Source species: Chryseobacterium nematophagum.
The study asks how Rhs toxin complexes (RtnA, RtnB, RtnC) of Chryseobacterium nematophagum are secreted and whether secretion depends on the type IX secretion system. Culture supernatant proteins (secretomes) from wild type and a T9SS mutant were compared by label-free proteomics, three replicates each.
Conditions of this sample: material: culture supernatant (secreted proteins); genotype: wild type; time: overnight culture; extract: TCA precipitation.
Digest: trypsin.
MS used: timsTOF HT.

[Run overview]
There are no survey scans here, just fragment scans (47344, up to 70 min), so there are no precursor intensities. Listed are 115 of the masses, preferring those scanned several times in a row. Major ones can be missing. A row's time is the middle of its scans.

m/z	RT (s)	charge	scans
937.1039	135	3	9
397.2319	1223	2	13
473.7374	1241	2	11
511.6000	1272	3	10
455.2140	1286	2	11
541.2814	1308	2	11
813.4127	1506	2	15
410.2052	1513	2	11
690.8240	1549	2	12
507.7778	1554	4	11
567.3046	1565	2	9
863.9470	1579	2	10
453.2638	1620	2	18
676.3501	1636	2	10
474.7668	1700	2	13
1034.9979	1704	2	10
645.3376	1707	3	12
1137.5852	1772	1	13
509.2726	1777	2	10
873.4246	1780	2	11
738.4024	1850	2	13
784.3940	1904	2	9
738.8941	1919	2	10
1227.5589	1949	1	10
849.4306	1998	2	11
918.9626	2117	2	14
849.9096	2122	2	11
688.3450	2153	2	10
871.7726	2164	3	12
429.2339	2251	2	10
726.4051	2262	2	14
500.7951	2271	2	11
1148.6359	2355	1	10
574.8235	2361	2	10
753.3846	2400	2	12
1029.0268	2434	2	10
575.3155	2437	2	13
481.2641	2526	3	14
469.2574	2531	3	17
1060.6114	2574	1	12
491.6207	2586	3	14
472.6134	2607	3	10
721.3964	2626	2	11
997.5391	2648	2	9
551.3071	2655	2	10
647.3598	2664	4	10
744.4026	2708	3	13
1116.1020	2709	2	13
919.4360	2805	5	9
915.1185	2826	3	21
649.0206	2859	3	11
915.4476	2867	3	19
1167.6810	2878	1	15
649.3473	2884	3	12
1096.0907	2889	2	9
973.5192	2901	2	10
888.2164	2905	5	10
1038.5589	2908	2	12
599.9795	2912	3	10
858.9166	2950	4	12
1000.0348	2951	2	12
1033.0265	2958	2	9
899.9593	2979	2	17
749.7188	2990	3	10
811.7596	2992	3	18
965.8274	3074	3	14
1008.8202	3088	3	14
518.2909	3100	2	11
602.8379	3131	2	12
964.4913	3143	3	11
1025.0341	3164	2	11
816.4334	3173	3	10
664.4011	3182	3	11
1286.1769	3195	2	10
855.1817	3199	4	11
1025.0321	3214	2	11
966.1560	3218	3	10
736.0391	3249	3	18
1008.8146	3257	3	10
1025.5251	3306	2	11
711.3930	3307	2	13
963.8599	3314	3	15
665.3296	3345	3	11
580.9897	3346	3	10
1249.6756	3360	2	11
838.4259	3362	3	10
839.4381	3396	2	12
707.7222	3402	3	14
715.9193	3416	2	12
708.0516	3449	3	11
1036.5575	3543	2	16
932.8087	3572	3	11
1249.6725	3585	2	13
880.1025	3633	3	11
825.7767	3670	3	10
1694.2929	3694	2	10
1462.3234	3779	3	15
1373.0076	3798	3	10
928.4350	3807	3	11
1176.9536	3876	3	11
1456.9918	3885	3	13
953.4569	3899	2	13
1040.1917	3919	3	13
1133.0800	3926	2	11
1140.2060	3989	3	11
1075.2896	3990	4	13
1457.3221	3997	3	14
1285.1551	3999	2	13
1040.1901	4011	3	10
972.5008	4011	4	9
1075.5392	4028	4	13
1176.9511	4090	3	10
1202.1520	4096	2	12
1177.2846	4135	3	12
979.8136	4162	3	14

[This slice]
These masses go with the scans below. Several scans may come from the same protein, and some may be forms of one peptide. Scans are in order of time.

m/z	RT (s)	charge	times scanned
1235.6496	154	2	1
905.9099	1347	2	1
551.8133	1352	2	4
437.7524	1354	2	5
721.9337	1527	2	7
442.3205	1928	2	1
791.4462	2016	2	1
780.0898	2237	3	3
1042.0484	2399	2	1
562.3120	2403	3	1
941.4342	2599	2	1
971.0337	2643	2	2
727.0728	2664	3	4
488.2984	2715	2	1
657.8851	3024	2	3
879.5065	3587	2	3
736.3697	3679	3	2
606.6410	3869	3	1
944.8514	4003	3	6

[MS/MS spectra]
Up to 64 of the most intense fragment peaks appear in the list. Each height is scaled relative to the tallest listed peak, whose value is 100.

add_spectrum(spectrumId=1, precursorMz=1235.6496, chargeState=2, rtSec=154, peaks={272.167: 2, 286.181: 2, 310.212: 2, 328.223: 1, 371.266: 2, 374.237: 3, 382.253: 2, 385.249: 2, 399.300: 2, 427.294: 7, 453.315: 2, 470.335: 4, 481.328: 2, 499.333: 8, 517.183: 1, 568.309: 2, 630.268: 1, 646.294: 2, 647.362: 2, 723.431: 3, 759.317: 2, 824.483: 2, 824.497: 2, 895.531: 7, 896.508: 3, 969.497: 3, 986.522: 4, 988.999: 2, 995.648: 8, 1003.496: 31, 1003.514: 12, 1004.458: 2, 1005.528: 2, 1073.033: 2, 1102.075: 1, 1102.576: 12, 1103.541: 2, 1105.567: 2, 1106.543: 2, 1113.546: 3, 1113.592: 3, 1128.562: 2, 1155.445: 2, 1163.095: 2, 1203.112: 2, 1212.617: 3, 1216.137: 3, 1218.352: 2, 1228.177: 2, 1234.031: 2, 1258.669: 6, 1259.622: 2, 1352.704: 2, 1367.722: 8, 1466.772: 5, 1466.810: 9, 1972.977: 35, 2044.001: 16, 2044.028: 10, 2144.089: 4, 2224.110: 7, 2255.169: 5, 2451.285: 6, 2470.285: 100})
Candidates, best first: unassigned
Seems to contain ions of: TLIVAPQTAGC[Carbamidomethyl]VGVVPMQC[Carbamidomethyl]LQVK/2 at m/z 1235.15, with 328.223 is b3; 374.237 is y3; 427.294 is b4; 824.483 is b8; 895.531 is b9; 1102.576 is y9; 1258.669 is y11; 1466.810 is b15; 2255.169 is y21

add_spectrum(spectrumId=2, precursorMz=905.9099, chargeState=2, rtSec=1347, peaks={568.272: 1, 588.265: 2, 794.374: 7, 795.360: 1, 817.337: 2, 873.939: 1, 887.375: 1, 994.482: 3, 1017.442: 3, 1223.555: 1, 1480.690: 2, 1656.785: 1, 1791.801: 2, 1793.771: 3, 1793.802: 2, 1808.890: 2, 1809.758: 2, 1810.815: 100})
Candidates, best first:
- SNEKENDSIPETEYR [90%]
From: Stress-response A/B barrel domain-containing protein (D1632_17055, A0A3M7L738)
Peak identities: 1810.815 is parent; 794.374 is y6; 1017.442 is b9; 994.482 is y8; 588.265 is b5; 1480.690 is y12; 817.337 is b7; 568.272 is y4; 1223.555 is y10

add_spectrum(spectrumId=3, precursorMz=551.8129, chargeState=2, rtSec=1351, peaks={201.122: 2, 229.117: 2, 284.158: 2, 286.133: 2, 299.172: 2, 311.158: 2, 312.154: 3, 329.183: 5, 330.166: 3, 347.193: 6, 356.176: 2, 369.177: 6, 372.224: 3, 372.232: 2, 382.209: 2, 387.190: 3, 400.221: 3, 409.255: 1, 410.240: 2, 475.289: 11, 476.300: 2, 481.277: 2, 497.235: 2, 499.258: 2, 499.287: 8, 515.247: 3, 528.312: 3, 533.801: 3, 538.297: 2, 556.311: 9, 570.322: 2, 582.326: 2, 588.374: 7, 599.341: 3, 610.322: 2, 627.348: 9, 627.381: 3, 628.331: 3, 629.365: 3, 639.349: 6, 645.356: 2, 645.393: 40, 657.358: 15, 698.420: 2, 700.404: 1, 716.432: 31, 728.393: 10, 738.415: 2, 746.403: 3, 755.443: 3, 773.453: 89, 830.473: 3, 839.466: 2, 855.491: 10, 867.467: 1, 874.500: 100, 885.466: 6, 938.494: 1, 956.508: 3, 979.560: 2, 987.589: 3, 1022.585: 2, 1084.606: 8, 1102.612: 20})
Candidates, best first:
- DLTGAGLKEAK [99%]
From: Large ribosomal subunit protein bL12 (rplL, A0A3M7L5P5)
Peak identities: 874.500 is y9; 773.453 is y8; 645.393 is y6; 716.432 is y7; 1102.612 is parent; 475.289 is y4; 588.374 is y5; 885.466 is b9; 369.177 is b4-H2O; 347.193 is y3; 329.183 is y3-H2O; 330.166 is b3; 755.443 is y8-H2O; 628.331 is b7; 956.508 is b10; 312.154 is b3-H2O; 515.247 is b6; 627.381 is y6-H2O; 987.589 is y10; 387.190 is b4; 738.415 is b8-H2O; 610.322 is b7-H2O; 201.122 is a2; 698.420 is y7-H2O; 497.235 is b6-H2O; 299.172 is int. GAGL; 229.117 is b2; 938.494 is b10-H2O; 867.467 is b9-H2O

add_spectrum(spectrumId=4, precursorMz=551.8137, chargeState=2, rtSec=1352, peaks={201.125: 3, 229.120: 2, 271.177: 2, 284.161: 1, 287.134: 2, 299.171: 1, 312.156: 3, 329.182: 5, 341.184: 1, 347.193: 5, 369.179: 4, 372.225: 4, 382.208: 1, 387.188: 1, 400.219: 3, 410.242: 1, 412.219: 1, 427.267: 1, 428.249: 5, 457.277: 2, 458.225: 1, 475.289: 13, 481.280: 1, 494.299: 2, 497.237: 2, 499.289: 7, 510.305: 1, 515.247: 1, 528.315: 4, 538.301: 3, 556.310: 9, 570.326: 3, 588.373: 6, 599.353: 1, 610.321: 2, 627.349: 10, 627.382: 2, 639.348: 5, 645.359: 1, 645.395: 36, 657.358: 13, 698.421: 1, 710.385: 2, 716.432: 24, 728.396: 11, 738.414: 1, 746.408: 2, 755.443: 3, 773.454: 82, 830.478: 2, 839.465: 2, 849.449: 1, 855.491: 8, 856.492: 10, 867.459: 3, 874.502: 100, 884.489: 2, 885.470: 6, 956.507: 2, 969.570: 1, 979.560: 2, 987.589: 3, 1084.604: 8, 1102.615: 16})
Same precursor as scan 3 and at about the same time. The peaks in common include that scan's y3, y4, y5, y6, y7, y8, y9 and y10.
Candidates, best first:
- DLTGAGLKEAK [99%]
From: Large ribosomal subunit protein bL12 (rplL, A0A3M7L5P5)
Peak identities: 874.502 is y9; 773.454 is y8; 645.395 is y6; 716.432 is y7; 1102.615 is parent; 475.289 is y4; 856.492 is y9-H2O; 885.470 is b9; 588.373 is y5; 347.193 is y3; 428.249 is int. GLKE; 329.182 is y3-H2O; 369.179 is b4-H2O; 755.443 is y8-H2O; 987.589 is y10; 201.125 is a2; 867.459 is b9-H2O; 312.156 is b3-H2O; 494.299 is y10++; 497.237 is b6-H2O; 610.321 is b7-H2O; 956.507 is b10; 457.277 is y4-H2O; 229.120 is b2; 627.382 is y6-H2O; 287.134 is int. TGAG; 515.247 is b6; 387.188 is b4; 738.414 is b8-H2O; 458.225 is b5; 299.171 is int. GAGL; 969.570 is y10-H2O; 698.421 is y7-H2O

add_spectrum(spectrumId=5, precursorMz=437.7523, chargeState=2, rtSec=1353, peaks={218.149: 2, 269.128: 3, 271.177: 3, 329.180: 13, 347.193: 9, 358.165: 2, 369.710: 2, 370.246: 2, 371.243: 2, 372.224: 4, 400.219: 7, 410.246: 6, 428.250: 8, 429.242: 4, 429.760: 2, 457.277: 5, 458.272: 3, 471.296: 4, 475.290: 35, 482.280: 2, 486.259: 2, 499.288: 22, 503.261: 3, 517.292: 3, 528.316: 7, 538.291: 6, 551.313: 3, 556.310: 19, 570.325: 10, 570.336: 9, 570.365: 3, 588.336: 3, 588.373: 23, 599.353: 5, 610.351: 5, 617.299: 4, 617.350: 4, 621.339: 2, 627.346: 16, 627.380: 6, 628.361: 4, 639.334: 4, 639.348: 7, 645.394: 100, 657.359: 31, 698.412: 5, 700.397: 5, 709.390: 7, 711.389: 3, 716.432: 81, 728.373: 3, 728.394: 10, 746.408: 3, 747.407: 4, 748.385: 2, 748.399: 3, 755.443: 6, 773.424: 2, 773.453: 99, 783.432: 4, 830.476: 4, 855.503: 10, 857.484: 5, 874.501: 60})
Against scan 3, this peptide measures about 228.12 Da lighter. Shared peaks include that scan's y3, y4, y5, y6, y7 and y8. Shifted by that mass: that scan's b7 to 400.219 (b5 here), b9 to 657.359 (b7 here), b10 to 728.394 (b8 here).
Candidates, best first:
- TGAGLKEAK [99%]
From: Large ribosomal subunit protein bL12 (rplL, A0A3M7L5P5)
Peak identities: 645.394 is y6; 773.453 is y8; 716.432 is y7; 874.501 is parent; 475.290 is y4; 657.359 is b7; 588.373 is y5; 329.180 is b7++; 728.394 is b8; 347.193 is y3; 428.250 is int. GLKE; 400.219 is b5; 639.348 is b7-H2O; 528.316 is b6; 627.380 is y6-H2O; 755.443 is y8-H2O; 457.277 is y4-H2O; 700.397 is a8; 429.242 is parent-NH3++; 372.224 is a5; 628.361 is y6-NH3; 570.365 is y5-H2O; 269.128 is b4-H2O; 370.246 is int. AGLK; 218.149 is y2

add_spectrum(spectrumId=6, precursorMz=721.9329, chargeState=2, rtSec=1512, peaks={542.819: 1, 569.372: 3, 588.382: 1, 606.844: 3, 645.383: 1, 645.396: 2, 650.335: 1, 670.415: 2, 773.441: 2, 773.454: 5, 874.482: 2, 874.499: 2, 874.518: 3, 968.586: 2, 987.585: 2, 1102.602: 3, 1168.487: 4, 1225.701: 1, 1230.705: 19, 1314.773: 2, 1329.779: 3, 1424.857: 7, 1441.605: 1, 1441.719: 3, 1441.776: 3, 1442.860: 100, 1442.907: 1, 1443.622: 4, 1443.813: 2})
Against scan 4, the neutral mass is about 340.24 Da heavier. The peaks in common include scan 4's y5, y6, y8, y9 and y10. Moved by the same mass: scan 4's b2 to 569.372 (b5 here), b9 to 1225.701 (b12 here).
Candidates, best first:
- LVKDLTGAGLKEAK [99%]
From: Large ribosomal subunit protein bL12 (rplL, A0A3M7L5P5)
Peak identities: 1442.860 is parent; 1230.705 is y12; 773.454 is y8; 1329.779 is y13; 606.844 is y12-H2O++; 569.372 is b5; 1102.602 is y11; 987.585 is y10; 670.415 is b6; 874.499 is y9; 645.396 is y6; 968.586 is b10; 1225.701 is b12; 588.382 is y5

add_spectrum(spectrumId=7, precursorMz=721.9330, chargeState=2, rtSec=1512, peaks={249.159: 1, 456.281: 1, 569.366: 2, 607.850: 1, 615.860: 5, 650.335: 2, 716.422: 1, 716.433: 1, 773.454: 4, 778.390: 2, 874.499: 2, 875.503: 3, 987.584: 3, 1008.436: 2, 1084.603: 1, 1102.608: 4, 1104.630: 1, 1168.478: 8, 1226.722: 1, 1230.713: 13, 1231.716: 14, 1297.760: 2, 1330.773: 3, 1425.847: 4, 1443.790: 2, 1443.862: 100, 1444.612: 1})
The same precursor as scan 6 and at about the same time. Recurring here: scan 6's b5, y8, y9, y10, y11 and y12.
Candidates, best first:
- LVKDLTGAGLKEAK [90%]
From: Large ribosomal subunit protein bL12 (rplL, A0A3M7L5P5)
Peak identities: 1231.716 is y12 M+1; 1230.713 is y12; 615.860 is y12++; 1102.608 is y11; 773.454 is y8; 987.584 is y10; 569.366 is b5; 874.499 is y9; 716.433 is y7; 456.281 is b4; 1084.603 is y11-H2O

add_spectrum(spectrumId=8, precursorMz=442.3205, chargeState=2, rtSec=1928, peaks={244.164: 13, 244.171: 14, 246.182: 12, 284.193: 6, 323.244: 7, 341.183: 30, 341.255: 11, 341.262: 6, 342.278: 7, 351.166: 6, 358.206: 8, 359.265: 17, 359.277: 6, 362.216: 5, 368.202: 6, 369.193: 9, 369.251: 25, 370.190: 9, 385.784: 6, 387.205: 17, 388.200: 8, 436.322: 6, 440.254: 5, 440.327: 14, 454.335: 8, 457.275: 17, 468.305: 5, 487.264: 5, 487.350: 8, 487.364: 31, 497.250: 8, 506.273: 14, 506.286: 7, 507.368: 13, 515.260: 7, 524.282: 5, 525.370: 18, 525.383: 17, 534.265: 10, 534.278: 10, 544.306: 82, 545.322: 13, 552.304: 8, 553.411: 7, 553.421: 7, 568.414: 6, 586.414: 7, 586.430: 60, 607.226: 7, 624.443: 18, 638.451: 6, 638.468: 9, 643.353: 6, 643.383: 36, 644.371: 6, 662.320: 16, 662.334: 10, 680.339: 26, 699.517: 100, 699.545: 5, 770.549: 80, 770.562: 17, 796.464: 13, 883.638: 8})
Candidates, best first:
- LAIVKLVK [99%]
From: Large ribosomal subunit protein bL12 (rplL, A0A3M7L5P5)
Peak identities: 699.517 is y6; 770.549 is y7; 586.430 is y5; 487.364 is y4; 525.370 is b5; 359.265 is y3; 440.327 is int. VKLV; 507.368 is b5-H2O; 246.182 is y2; 341.255 is y3-H2O; 638.468 is b6; 883.638 is parent; 385.784 is y7++

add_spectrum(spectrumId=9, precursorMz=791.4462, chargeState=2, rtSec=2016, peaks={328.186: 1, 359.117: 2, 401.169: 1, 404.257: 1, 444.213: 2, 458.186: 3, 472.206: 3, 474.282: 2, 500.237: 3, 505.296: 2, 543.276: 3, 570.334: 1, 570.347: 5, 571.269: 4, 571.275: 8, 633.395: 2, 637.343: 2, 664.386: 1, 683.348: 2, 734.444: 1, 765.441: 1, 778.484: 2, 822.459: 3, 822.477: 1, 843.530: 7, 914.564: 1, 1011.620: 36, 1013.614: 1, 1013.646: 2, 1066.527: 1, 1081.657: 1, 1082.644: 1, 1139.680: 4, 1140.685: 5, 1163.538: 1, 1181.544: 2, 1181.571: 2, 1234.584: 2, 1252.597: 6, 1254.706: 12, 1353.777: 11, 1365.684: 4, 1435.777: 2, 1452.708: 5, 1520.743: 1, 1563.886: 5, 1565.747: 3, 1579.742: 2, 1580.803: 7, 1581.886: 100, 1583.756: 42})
Candidates, best first:
- DIVDGAPAPIKTGISK [99%]
From: Large ribosomal subunit protein bL12 (rplL, A0A3M7L5P5)
Peak identities: 1581.886 is parent; 1011.620 is y10; 1254.706 is y13; 1353.777 is y14; 571.275 is b6; 843.530 is y8; 1140.685 is y12 M+1; 570.347 is y12++; 1139.680 is y12; 543.276 is a6; 500.237 is b5; 505.296 is y5; 1435.777 is b15; 633.395 is y6; 914.564 is y9; 1082.644 is y11; 328.186 is b3; 404.257 is y4
Probably co-isolated: MSLADDEGKYWLR/2 at m/z 792.38, with 474.282 is y3; 637.343 is y4; 765.441 is y5; 822.459 is y6; 1066.527 is y8; 1252.597 is y10; 1365.684 is y11; 1452.708 is y12

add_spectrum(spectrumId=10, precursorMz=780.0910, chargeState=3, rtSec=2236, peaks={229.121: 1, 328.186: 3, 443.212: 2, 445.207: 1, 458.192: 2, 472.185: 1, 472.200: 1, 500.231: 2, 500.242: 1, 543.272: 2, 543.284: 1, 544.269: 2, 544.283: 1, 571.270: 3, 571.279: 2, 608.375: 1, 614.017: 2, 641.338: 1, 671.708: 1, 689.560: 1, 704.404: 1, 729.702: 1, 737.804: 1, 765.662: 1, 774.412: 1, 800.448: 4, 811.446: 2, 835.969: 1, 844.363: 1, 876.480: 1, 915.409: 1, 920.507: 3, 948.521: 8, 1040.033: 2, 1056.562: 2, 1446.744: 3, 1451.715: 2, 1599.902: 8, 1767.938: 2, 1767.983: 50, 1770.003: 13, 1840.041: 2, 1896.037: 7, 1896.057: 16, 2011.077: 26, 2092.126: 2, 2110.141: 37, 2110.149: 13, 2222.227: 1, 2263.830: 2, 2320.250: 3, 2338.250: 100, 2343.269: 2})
Relative to scan 9, this peptide measures about 756.37 Da heavier. The peaks in common include scan 9's b3, b5 and b6. Moved by the same mass, divided by the ion's charge: that scan's y8 to 1599.902 (y15 here), y10 to 1767.983 (y17 here), y12 to 1896.037 (y19 here), y12++ to 948.521 (y19++ here), y13 to 2011.077 (y20 here).
Candidates, best first:
- DIVDGAPAPIKTGISKDEAEALK [90%]
From: Large ribosomal subunit protein bL12 (rplL, A0A3M7L5P5)
Peak identities: 2338.250 is parent; 1767.983 is y17; 2110.141 is y21; 2011.077 is y20; 1599.902 is y15; 948.521 is y19++; 1896.037 is y19; 800.448 is y15++; 571.270 is b6; 328.186 is b3; 2092.126 is y21-H2O; 500.231 is b5; 443.212 is b4; 1040.033 is b21++; 774.412 is parent-NH3+++; 229.121 is b2; 608.375 is int. PAPIKT; 835.969 is y16++

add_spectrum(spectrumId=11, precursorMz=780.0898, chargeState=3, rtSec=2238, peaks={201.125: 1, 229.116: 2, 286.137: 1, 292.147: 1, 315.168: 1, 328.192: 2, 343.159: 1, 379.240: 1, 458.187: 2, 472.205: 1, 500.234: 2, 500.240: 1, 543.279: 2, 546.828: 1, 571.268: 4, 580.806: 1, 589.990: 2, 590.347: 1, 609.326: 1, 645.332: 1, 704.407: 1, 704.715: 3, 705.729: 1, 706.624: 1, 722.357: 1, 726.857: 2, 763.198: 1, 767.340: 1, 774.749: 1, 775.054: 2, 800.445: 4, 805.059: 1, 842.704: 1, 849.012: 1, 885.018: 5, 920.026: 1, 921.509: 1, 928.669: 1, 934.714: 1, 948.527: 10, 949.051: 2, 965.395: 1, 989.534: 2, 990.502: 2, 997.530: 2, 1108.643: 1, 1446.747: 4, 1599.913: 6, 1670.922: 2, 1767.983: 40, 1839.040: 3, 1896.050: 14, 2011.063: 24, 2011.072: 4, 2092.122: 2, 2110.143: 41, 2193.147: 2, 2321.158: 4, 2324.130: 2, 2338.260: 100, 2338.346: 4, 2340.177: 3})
The same precursor as scan 10 and at about the same time. The peaks in common include that scan's b6, y15, y15++, y17, y19, y19++, y20 and y21.
Candidates, best first:
- DIVDGAPAPIKTGISKDEAEALK [90%]
From: Large ribosomal subunit protein bL12 (rplL, A0A3M7L5P5)
Peak identities: 2338.260 is parent; 2110.143 is y21; 1767.983 is y17; 1896.050 is y19; 948.527 is y19++; 1599.913 is y15; 571.268 is b6; 2011.072 is y20; 800.445 is y15++; 1839.040 is y18; 1670.922 is y16; 500.234 is b5; 543.279 is a6; 229.116 is b2; 2092.122 is y21-H2O; 328.192 is b3; 997.530 is y20-NH3++; 990.502 is y9; 580.806 is y11++; 920.026 is y18++; 609.326 is b13-H2O++; 343.159 is int. VDGA; 201.125 is a2

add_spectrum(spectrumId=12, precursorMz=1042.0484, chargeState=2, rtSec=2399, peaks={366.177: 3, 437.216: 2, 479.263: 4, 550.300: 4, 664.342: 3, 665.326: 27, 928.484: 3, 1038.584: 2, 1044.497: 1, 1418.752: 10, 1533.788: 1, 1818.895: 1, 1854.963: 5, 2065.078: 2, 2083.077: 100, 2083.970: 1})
Candidates, best first: no reliable match

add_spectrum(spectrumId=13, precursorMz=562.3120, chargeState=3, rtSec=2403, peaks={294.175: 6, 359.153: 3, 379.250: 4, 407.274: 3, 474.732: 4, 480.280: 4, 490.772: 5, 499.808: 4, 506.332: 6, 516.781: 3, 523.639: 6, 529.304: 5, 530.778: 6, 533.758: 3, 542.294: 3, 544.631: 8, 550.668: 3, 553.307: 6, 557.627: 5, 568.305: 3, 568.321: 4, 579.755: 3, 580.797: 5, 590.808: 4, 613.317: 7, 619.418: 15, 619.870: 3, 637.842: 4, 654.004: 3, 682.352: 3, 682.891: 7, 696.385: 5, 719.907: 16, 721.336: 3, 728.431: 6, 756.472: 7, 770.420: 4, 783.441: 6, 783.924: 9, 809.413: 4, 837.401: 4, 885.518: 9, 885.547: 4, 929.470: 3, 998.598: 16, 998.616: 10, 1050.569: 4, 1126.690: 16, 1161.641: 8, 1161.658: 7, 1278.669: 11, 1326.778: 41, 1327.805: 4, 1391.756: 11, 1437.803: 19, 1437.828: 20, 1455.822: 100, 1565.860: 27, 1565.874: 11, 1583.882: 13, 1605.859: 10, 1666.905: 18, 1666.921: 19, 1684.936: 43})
Candidates, best first:
- TQEAEKIEHLVLFK [99%]
From: Stress-response A/B barrel domain-containing protein (D1632_17055, A0A3M7L738)
Peak identities: 1455.822 is y12; 1684.936 is parent; 1326.778 is y11; 1437.803 is y12-H2O; 998.598 is y8; 719.907 is y12-NH3++; 1126.690 is y9; 619.418 is y5; 1583.882 is y13; 1278.669 is b11; 1391.756 is b12; 1565.874 is y13-H2O; 783.924 is y13-NH3++; 885.518 is y7; 756.472 is y6; 783.441 is y13-H2O++; 506.332 is y4; 294.175 is y2; 696.385 is b12++; 499.808 is y8++; 929.470 is b8; 533.758 is b9++; 619.870 is y10-NH3++; 359.153 is b3

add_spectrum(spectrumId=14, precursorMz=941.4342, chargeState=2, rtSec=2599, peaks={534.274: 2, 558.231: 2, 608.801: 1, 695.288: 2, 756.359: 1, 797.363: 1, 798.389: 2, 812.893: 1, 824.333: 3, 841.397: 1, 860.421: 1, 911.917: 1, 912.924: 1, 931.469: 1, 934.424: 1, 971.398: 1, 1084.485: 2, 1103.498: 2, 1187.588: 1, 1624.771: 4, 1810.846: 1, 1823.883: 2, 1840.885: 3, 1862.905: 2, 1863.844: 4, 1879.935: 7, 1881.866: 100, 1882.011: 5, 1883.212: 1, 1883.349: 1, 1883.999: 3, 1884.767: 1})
Candidates, best first:
- AGENWHEFITYC[Carbamidomethyl]LNK [90%]
From: UDP-N-acetylenolpyruvoylglucosamine reductase (murB, A0A3M7LA59)
Peak identities: 1881.866 is parent; 1624.771 is y12; 824.333 is b7; 695.288 is b6; 798.389 is y6; 1084.485 is b9; 558.231 is b5; 534.274 is y4; 812.893 is y12++; 971.398 is b8; 1187.588 is y9; 1810.846 is y14

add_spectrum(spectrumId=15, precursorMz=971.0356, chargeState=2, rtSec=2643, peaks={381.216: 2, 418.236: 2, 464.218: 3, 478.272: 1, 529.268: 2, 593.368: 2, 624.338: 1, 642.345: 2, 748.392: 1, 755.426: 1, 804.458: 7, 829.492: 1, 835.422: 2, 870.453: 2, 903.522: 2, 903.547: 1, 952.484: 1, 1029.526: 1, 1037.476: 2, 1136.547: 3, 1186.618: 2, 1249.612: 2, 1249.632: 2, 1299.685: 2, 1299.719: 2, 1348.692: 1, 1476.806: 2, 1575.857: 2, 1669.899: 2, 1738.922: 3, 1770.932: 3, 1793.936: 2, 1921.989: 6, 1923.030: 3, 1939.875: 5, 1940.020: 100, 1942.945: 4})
Candidates, best first:
- GITEQILDQNHVLVYAK [90%]
From: UDP-N-acetylenolpyruvoylglucosamine reductase (murB, A0A3M7LA59)
Peak identities: 1770.932 is y15; 1669.899 is y14; 381.216 is y3; 1299.719 is y11; 593.368 is y5; 529.268 is b5; 1186.618 is y10; 642.345 is b6; 870.453 is b8; 1249.612 is b11; 829.492 is y7; 755.426 is b7; 1348.692 is b12; 624.338 is b6-H2O
Probably co-isolated: NSYVVKIVSDSGETVNTK/2 at m/z 970.51, with 804.458 is b7; 1037.476 is y10; 1136.547 is y11; 1249.632 is y12; 1575.857 is y15; 1738.922 is y16

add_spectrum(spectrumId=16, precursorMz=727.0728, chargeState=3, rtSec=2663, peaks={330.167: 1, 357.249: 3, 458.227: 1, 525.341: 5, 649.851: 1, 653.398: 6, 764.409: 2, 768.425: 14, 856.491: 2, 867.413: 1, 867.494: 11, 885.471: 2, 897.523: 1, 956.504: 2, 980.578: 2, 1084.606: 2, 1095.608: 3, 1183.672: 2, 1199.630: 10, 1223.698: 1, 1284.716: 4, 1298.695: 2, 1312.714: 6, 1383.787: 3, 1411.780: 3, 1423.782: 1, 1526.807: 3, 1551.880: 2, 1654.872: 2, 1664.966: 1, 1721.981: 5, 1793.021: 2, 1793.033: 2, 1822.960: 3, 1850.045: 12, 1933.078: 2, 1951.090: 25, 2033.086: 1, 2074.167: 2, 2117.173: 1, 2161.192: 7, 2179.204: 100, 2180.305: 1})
Against scan 4, this peptide measures about 1076.58 Da heavier. Shared peaks include that scan's b5, b9 and b10. Shifted by that mass: scan 4's y3 to 1423.782 (y14 here), y4 to 1551.880 (y15 here), y5 to 1664.966 (y16 here), y6 to 1721.981 (y17 here), y7 to 1793.021 (y18 here).
Candidates, best first:
- DLTGAGLKEAKDIVDGAPAPIK [99%]
From: Large ribosomal subunit protein bL12 (rplL, A0A3M7L5P5)
Peak identities: 2179.204 is parent; 1951.090 is y20; 768.425 is y8; 1850.045 is y19; 867.494 is y9; 1199.630 is b12; 653.398 is y7; 1312.714 is b13; 1721.981 is y17; 525.341 is y5; 1284.716 is a13; 1526.807 is b15; 1822.960 is b19; 1411.780 is b14; 357.249 is y3; 1095.608 is y11; 1383.787 is a14; 1551.880 is y15; 1084.606 is b11; 1654.872 is b17; 980.578 is y10; 1793.021 is y18; 956.504 is b10; 885.471 is b9; 1933.078 is y20-H2O; 1223.698 is y12; 1423.782 is y14; 2033.086 is b21; 330.167 is b3; 458.227 is b5; 1664.966 is y16

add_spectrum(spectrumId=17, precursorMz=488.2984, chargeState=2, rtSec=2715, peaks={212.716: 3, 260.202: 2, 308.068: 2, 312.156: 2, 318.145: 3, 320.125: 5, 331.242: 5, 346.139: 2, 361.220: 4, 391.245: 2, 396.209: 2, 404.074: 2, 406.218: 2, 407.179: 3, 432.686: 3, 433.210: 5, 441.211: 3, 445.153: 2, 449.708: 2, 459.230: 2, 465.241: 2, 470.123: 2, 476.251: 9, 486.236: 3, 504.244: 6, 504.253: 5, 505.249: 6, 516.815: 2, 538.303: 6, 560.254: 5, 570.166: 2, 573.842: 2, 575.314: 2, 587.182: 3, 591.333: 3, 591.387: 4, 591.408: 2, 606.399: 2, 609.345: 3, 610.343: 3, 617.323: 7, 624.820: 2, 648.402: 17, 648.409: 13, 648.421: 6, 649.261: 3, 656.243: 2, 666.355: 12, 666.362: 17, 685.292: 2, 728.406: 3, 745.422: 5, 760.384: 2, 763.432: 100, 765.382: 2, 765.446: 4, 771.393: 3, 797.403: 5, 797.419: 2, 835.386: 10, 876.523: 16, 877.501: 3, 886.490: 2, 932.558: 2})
Candidates, best first:
- VIDGFLALK [99%]
From: Stress-response A/B barrel domain-containing protein (D1632_17055, A0A3M7L738)
Peak identities: 763.432 is y7; 876.523 is y8; 648.409 is y6; 320.125 is int. DGF; 433.210 is int. IDGF; 745.422 is y7-H2O; 591.387 is y5; 260.202 is y2

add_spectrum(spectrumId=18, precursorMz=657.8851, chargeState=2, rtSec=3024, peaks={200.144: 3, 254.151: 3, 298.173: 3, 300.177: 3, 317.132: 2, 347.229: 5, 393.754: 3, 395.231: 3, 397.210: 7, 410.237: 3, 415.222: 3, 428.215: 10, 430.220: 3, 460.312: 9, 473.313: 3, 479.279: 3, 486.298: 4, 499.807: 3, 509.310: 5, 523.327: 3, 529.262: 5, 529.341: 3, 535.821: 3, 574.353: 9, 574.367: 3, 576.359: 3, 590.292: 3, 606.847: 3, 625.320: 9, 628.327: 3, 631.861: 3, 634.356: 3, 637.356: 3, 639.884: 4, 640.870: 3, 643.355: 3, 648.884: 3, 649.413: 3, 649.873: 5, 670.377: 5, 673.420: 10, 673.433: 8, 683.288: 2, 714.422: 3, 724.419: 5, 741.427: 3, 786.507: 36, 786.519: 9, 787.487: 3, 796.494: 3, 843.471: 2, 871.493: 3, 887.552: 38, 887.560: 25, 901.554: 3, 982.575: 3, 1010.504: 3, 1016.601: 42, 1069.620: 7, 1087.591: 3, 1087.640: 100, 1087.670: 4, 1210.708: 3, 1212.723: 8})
Candidates, best first:
- NLAETLVNLTVK [99%]
From: Large ribosomal subunit protein bL12 (rplL, A0A3M7L5P5)
Peak identities: 1087.640 is y10; 1016.601 is y9; 887.552 is y8; 786.507 is y7; 428.215 is b4; 673.420 is y6; 574.353 is y5; 625.320 is b6-NH3; 460.312 is y4; 1069.620 is y10-H2O; 347.229 is y3; 529.262 is b5; 499.807 is y9-H2O++; 648.884 is parent-H2O++; 393.754 is y7++; 741.427 is b7

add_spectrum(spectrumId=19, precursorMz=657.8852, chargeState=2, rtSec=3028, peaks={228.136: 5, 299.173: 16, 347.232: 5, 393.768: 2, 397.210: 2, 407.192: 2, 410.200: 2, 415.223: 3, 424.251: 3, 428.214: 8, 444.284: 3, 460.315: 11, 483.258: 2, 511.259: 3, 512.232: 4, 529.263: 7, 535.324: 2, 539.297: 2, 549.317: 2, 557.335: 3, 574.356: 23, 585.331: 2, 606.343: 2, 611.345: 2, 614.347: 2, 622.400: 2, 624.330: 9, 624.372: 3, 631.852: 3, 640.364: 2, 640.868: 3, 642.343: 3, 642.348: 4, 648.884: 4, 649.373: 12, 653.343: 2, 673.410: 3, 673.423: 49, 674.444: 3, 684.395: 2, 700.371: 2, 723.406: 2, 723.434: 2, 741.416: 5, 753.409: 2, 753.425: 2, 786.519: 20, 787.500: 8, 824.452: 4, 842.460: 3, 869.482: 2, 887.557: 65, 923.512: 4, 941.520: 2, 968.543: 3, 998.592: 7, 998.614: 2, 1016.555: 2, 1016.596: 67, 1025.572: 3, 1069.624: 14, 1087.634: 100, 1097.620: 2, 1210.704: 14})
The same precursor as scan 18 and at about the same time. Recurring here: scan 18's y3, y4, y5, y6, y7, y8, y9 and y10.
Candidates, best first:
- NLAETLVNLTVK [99%]
From: Large ribosomal subunit protein bL12 (rplL, A0A3M7L5P5)
Peak identities: 1087.634 is y10; 1016.596 is y9; 887.557 is y8; 673.423 is y6; 574.356 is y5; 786.519 is y7; 299.173 is b3; 1069.624 is y10-H2O; 649.373 is parent-NH3++; 460.315 is y4; 624.330 is b6-H2O; 428.214 is b4; 529.263 is b5; 998.592 is y9-H2O; 228.136 is b2; 741.416 is b7; 347.232 is y3; 512.232 is b5-NH3; 642.348 is b6; 648.884 is parent-H2O++; 557.335 is y5-NH3; 415.223 is int. LAET; 968.543 is b9; 511.259 is b5-H2O; 444.284 is y8++; 535.324 is y10-H2O++; 723.406 is b7-H2O; 410.200 is b4-H2O

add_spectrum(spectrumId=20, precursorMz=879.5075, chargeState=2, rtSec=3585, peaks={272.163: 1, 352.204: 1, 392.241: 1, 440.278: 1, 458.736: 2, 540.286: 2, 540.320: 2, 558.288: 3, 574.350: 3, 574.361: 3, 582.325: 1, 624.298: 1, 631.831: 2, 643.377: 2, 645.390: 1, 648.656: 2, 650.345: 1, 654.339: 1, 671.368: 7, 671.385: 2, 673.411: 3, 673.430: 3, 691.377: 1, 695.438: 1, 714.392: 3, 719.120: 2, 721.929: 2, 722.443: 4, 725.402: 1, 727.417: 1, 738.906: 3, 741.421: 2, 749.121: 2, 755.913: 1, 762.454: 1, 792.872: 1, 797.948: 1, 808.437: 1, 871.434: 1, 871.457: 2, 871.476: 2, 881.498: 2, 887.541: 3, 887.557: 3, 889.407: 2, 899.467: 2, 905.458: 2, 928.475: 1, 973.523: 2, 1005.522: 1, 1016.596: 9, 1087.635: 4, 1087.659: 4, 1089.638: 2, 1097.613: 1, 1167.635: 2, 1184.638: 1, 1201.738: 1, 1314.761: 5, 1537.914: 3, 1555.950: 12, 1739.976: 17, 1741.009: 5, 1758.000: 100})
Against scan 19, this peptide measures about 443.24 Da heavier. The peaks in common include that scan's y5, y6, y8, y9 and y10. Shifted by that mass: that scan's b2 to 671.368 (b6 here), b4 to 871.457 (b8 here), b7 to 1184.638 (b11 here).
Candidates, best first:
- SDLKNLAETLVNLTVK [99%]
From: Large ribosomal subunit protein bL12 (rplL, A0A3M7L5P5)
Peak identities: 1758.000 is parent; 1555.950 is y14; 1016.596 is y9; 671.368 is b6; 1314.761 is y12; 1087.635 is y10; 673.430 is y6; 558.288 is b5; 1537.914 is y14-H2O; 574.361 is y5; 887.557 is y8; 871.457 is b8; 540.286 is b5-H2O; 721.929 is y13++; 1167.635 is b11-NH3; 643.377 is a6; 797.948 is b15-NH3++; 1184.638 is b11; 654.339 is b6-NH3

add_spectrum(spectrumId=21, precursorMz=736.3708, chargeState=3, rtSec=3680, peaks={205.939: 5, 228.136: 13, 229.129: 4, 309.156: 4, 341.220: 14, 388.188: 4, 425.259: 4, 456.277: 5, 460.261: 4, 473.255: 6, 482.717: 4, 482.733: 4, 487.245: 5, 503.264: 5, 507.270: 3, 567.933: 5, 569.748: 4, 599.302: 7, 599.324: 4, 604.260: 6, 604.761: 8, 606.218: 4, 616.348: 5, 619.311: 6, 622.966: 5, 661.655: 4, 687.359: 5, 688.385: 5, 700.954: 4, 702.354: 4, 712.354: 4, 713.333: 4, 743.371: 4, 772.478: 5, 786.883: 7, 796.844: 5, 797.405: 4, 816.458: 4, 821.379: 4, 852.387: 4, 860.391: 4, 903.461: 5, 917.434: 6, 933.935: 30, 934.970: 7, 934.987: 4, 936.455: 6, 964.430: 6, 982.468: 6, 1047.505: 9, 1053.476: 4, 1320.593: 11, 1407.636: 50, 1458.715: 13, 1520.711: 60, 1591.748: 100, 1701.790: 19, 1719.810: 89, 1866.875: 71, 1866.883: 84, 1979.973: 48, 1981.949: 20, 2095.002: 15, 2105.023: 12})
Candidates, best first:
- LNIFQALSLAGDMTDNGDRR [99%]
From: Polysaccharide export protein (D1632_06560, A0A3M7LCQ0)
Peak identities: 1591.748 is y15; 1719.810 is y16; 1866.875 is y17; 1520.711 is y14; 1407.636 is y13; 1979.973 is y18; 933.935 is y17++; 1701.790 is y16-H2O; 341.220 is b3; 228.136 is b2; 1458.715 is b14-NH3; 1320.593 is y12; 1047.505 is y19++; 604.761 is y11++ M+1; 599.302 is y5-H2O; 604.260 is y11++; 964.430 is y8; 616.348 is b5; 622.966 is y17+++; 503.264 is y4; 309.156 is y5++; 860.391 is y16++; 482.717 is y8++; 599.324 is b5-NH3

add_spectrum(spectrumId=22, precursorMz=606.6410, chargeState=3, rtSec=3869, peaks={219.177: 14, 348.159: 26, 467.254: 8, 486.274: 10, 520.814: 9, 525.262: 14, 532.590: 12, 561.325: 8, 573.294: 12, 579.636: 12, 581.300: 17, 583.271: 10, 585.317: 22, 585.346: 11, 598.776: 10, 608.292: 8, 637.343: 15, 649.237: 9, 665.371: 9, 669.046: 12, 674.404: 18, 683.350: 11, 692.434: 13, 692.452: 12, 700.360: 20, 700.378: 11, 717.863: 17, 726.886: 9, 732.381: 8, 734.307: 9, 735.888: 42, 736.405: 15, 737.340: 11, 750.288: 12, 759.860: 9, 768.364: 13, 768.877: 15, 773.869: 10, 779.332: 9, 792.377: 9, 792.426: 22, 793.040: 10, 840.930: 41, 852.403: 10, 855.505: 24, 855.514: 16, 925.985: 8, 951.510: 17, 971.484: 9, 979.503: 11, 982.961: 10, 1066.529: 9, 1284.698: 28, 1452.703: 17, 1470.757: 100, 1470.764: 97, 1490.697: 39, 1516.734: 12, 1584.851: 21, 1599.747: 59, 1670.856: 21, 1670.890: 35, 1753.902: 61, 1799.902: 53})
Candidates, best first: unidentified

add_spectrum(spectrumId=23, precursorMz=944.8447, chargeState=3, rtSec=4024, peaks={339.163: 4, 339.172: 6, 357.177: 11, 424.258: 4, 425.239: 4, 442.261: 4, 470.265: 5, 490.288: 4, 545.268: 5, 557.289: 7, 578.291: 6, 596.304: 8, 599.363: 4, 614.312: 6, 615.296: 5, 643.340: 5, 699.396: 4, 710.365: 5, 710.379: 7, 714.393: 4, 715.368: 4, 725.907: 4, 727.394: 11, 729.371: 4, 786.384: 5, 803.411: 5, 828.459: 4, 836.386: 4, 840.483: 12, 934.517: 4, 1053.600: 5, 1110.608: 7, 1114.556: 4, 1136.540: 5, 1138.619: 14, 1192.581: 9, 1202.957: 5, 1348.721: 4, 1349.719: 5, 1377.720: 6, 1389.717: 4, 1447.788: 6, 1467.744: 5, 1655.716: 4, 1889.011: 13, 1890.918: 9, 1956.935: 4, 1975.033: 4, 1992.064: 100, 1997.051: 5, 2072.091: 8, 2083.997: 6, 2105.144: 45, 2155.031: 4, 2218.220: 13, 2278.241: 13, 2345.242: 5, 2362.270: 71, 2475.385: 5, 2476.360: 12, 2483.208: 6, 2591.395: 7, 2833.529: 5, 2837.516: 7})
Candidates, best first: not identified
Seems to contain ions of: EINLSGIIPGNYIVAIETTTQTINKK/3 at m/z 944.19, with 357.177 is b3; 557.289 is b5; 614.312 is b6; 727.394 is b7; 840.483 is b8

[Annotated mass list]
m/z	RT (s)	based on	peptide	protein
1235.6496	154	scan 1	unknown	-
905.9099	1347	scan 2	SNEKENDSIPETEYR	Stress-response A/B barrel domain-containing protein (A0A3M7L738)
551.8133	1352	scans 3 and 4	DLTGAGLKEAK	rplL
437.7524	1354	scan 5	TGAGLKEAK	rplL
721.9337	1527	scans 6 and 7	LVKDLTGAGLKEAK	rplL
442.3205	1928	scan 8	LAIVKLVK	rplL
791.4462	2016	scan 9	DIVDGAPAPIKTGISK	rplL
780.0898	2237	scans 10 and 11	DIVDGAPAPIKTGISKDEAEALK	rplL
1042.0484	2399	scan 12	unknown	-
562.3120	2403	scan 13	TQEAEKIEHLVLFK	Stress-response A/B barrel domain-containing protein (A0A3M7L738)
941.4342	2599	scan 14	AGENWHEFITYC[Carbamidomethyl]LNK	murB
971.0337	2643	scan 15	GITEQILDQNHVLVYAK	murB
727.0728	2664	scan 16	DLTGAGLKEAKDIVDGAPAPIK	rplL
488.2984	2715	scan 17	VIDGFLALK	Stress-response A/B barrel domain-containing protein (A0A3M7L738)
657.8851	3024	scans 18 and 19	NLAETLVNLTVK	rplL
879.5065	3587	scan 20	SDLKNLAETLVNLTVK	rplL
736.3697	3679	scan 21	LNIFQALSLAGDMTDNGDRR	Polysaccharide export protein (A0A3M7LCQ0)
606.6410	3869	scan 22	unknown	-
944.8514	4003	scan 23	unknown	-

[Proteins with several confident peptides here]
- Scans 2, 13 and 17: 3 peptides of Stress-response A/B barrel domain-containing protein (D1632_17055, A0A3M7L738). These scans cover residues 42-55, 165-179 and 200-208 of its 299 residues.
- Scans 3, 4, 5, 6, 7, 8, 9, 10, 11, 16, 18, 19 and 20: 9 peptides of Large ribosomal subunit protein bL12 (rplL, A0A3M7L5P5). These scans cover residues 2-17 and 68-109 of its 122 residues.
- Scans 14 and 15: 2 peptides of UDP-N-acetylenolpyruvoylglucosamine reductase (murB, A0A3M7LA59). These scans cover residues 71-102 of its 337 residues.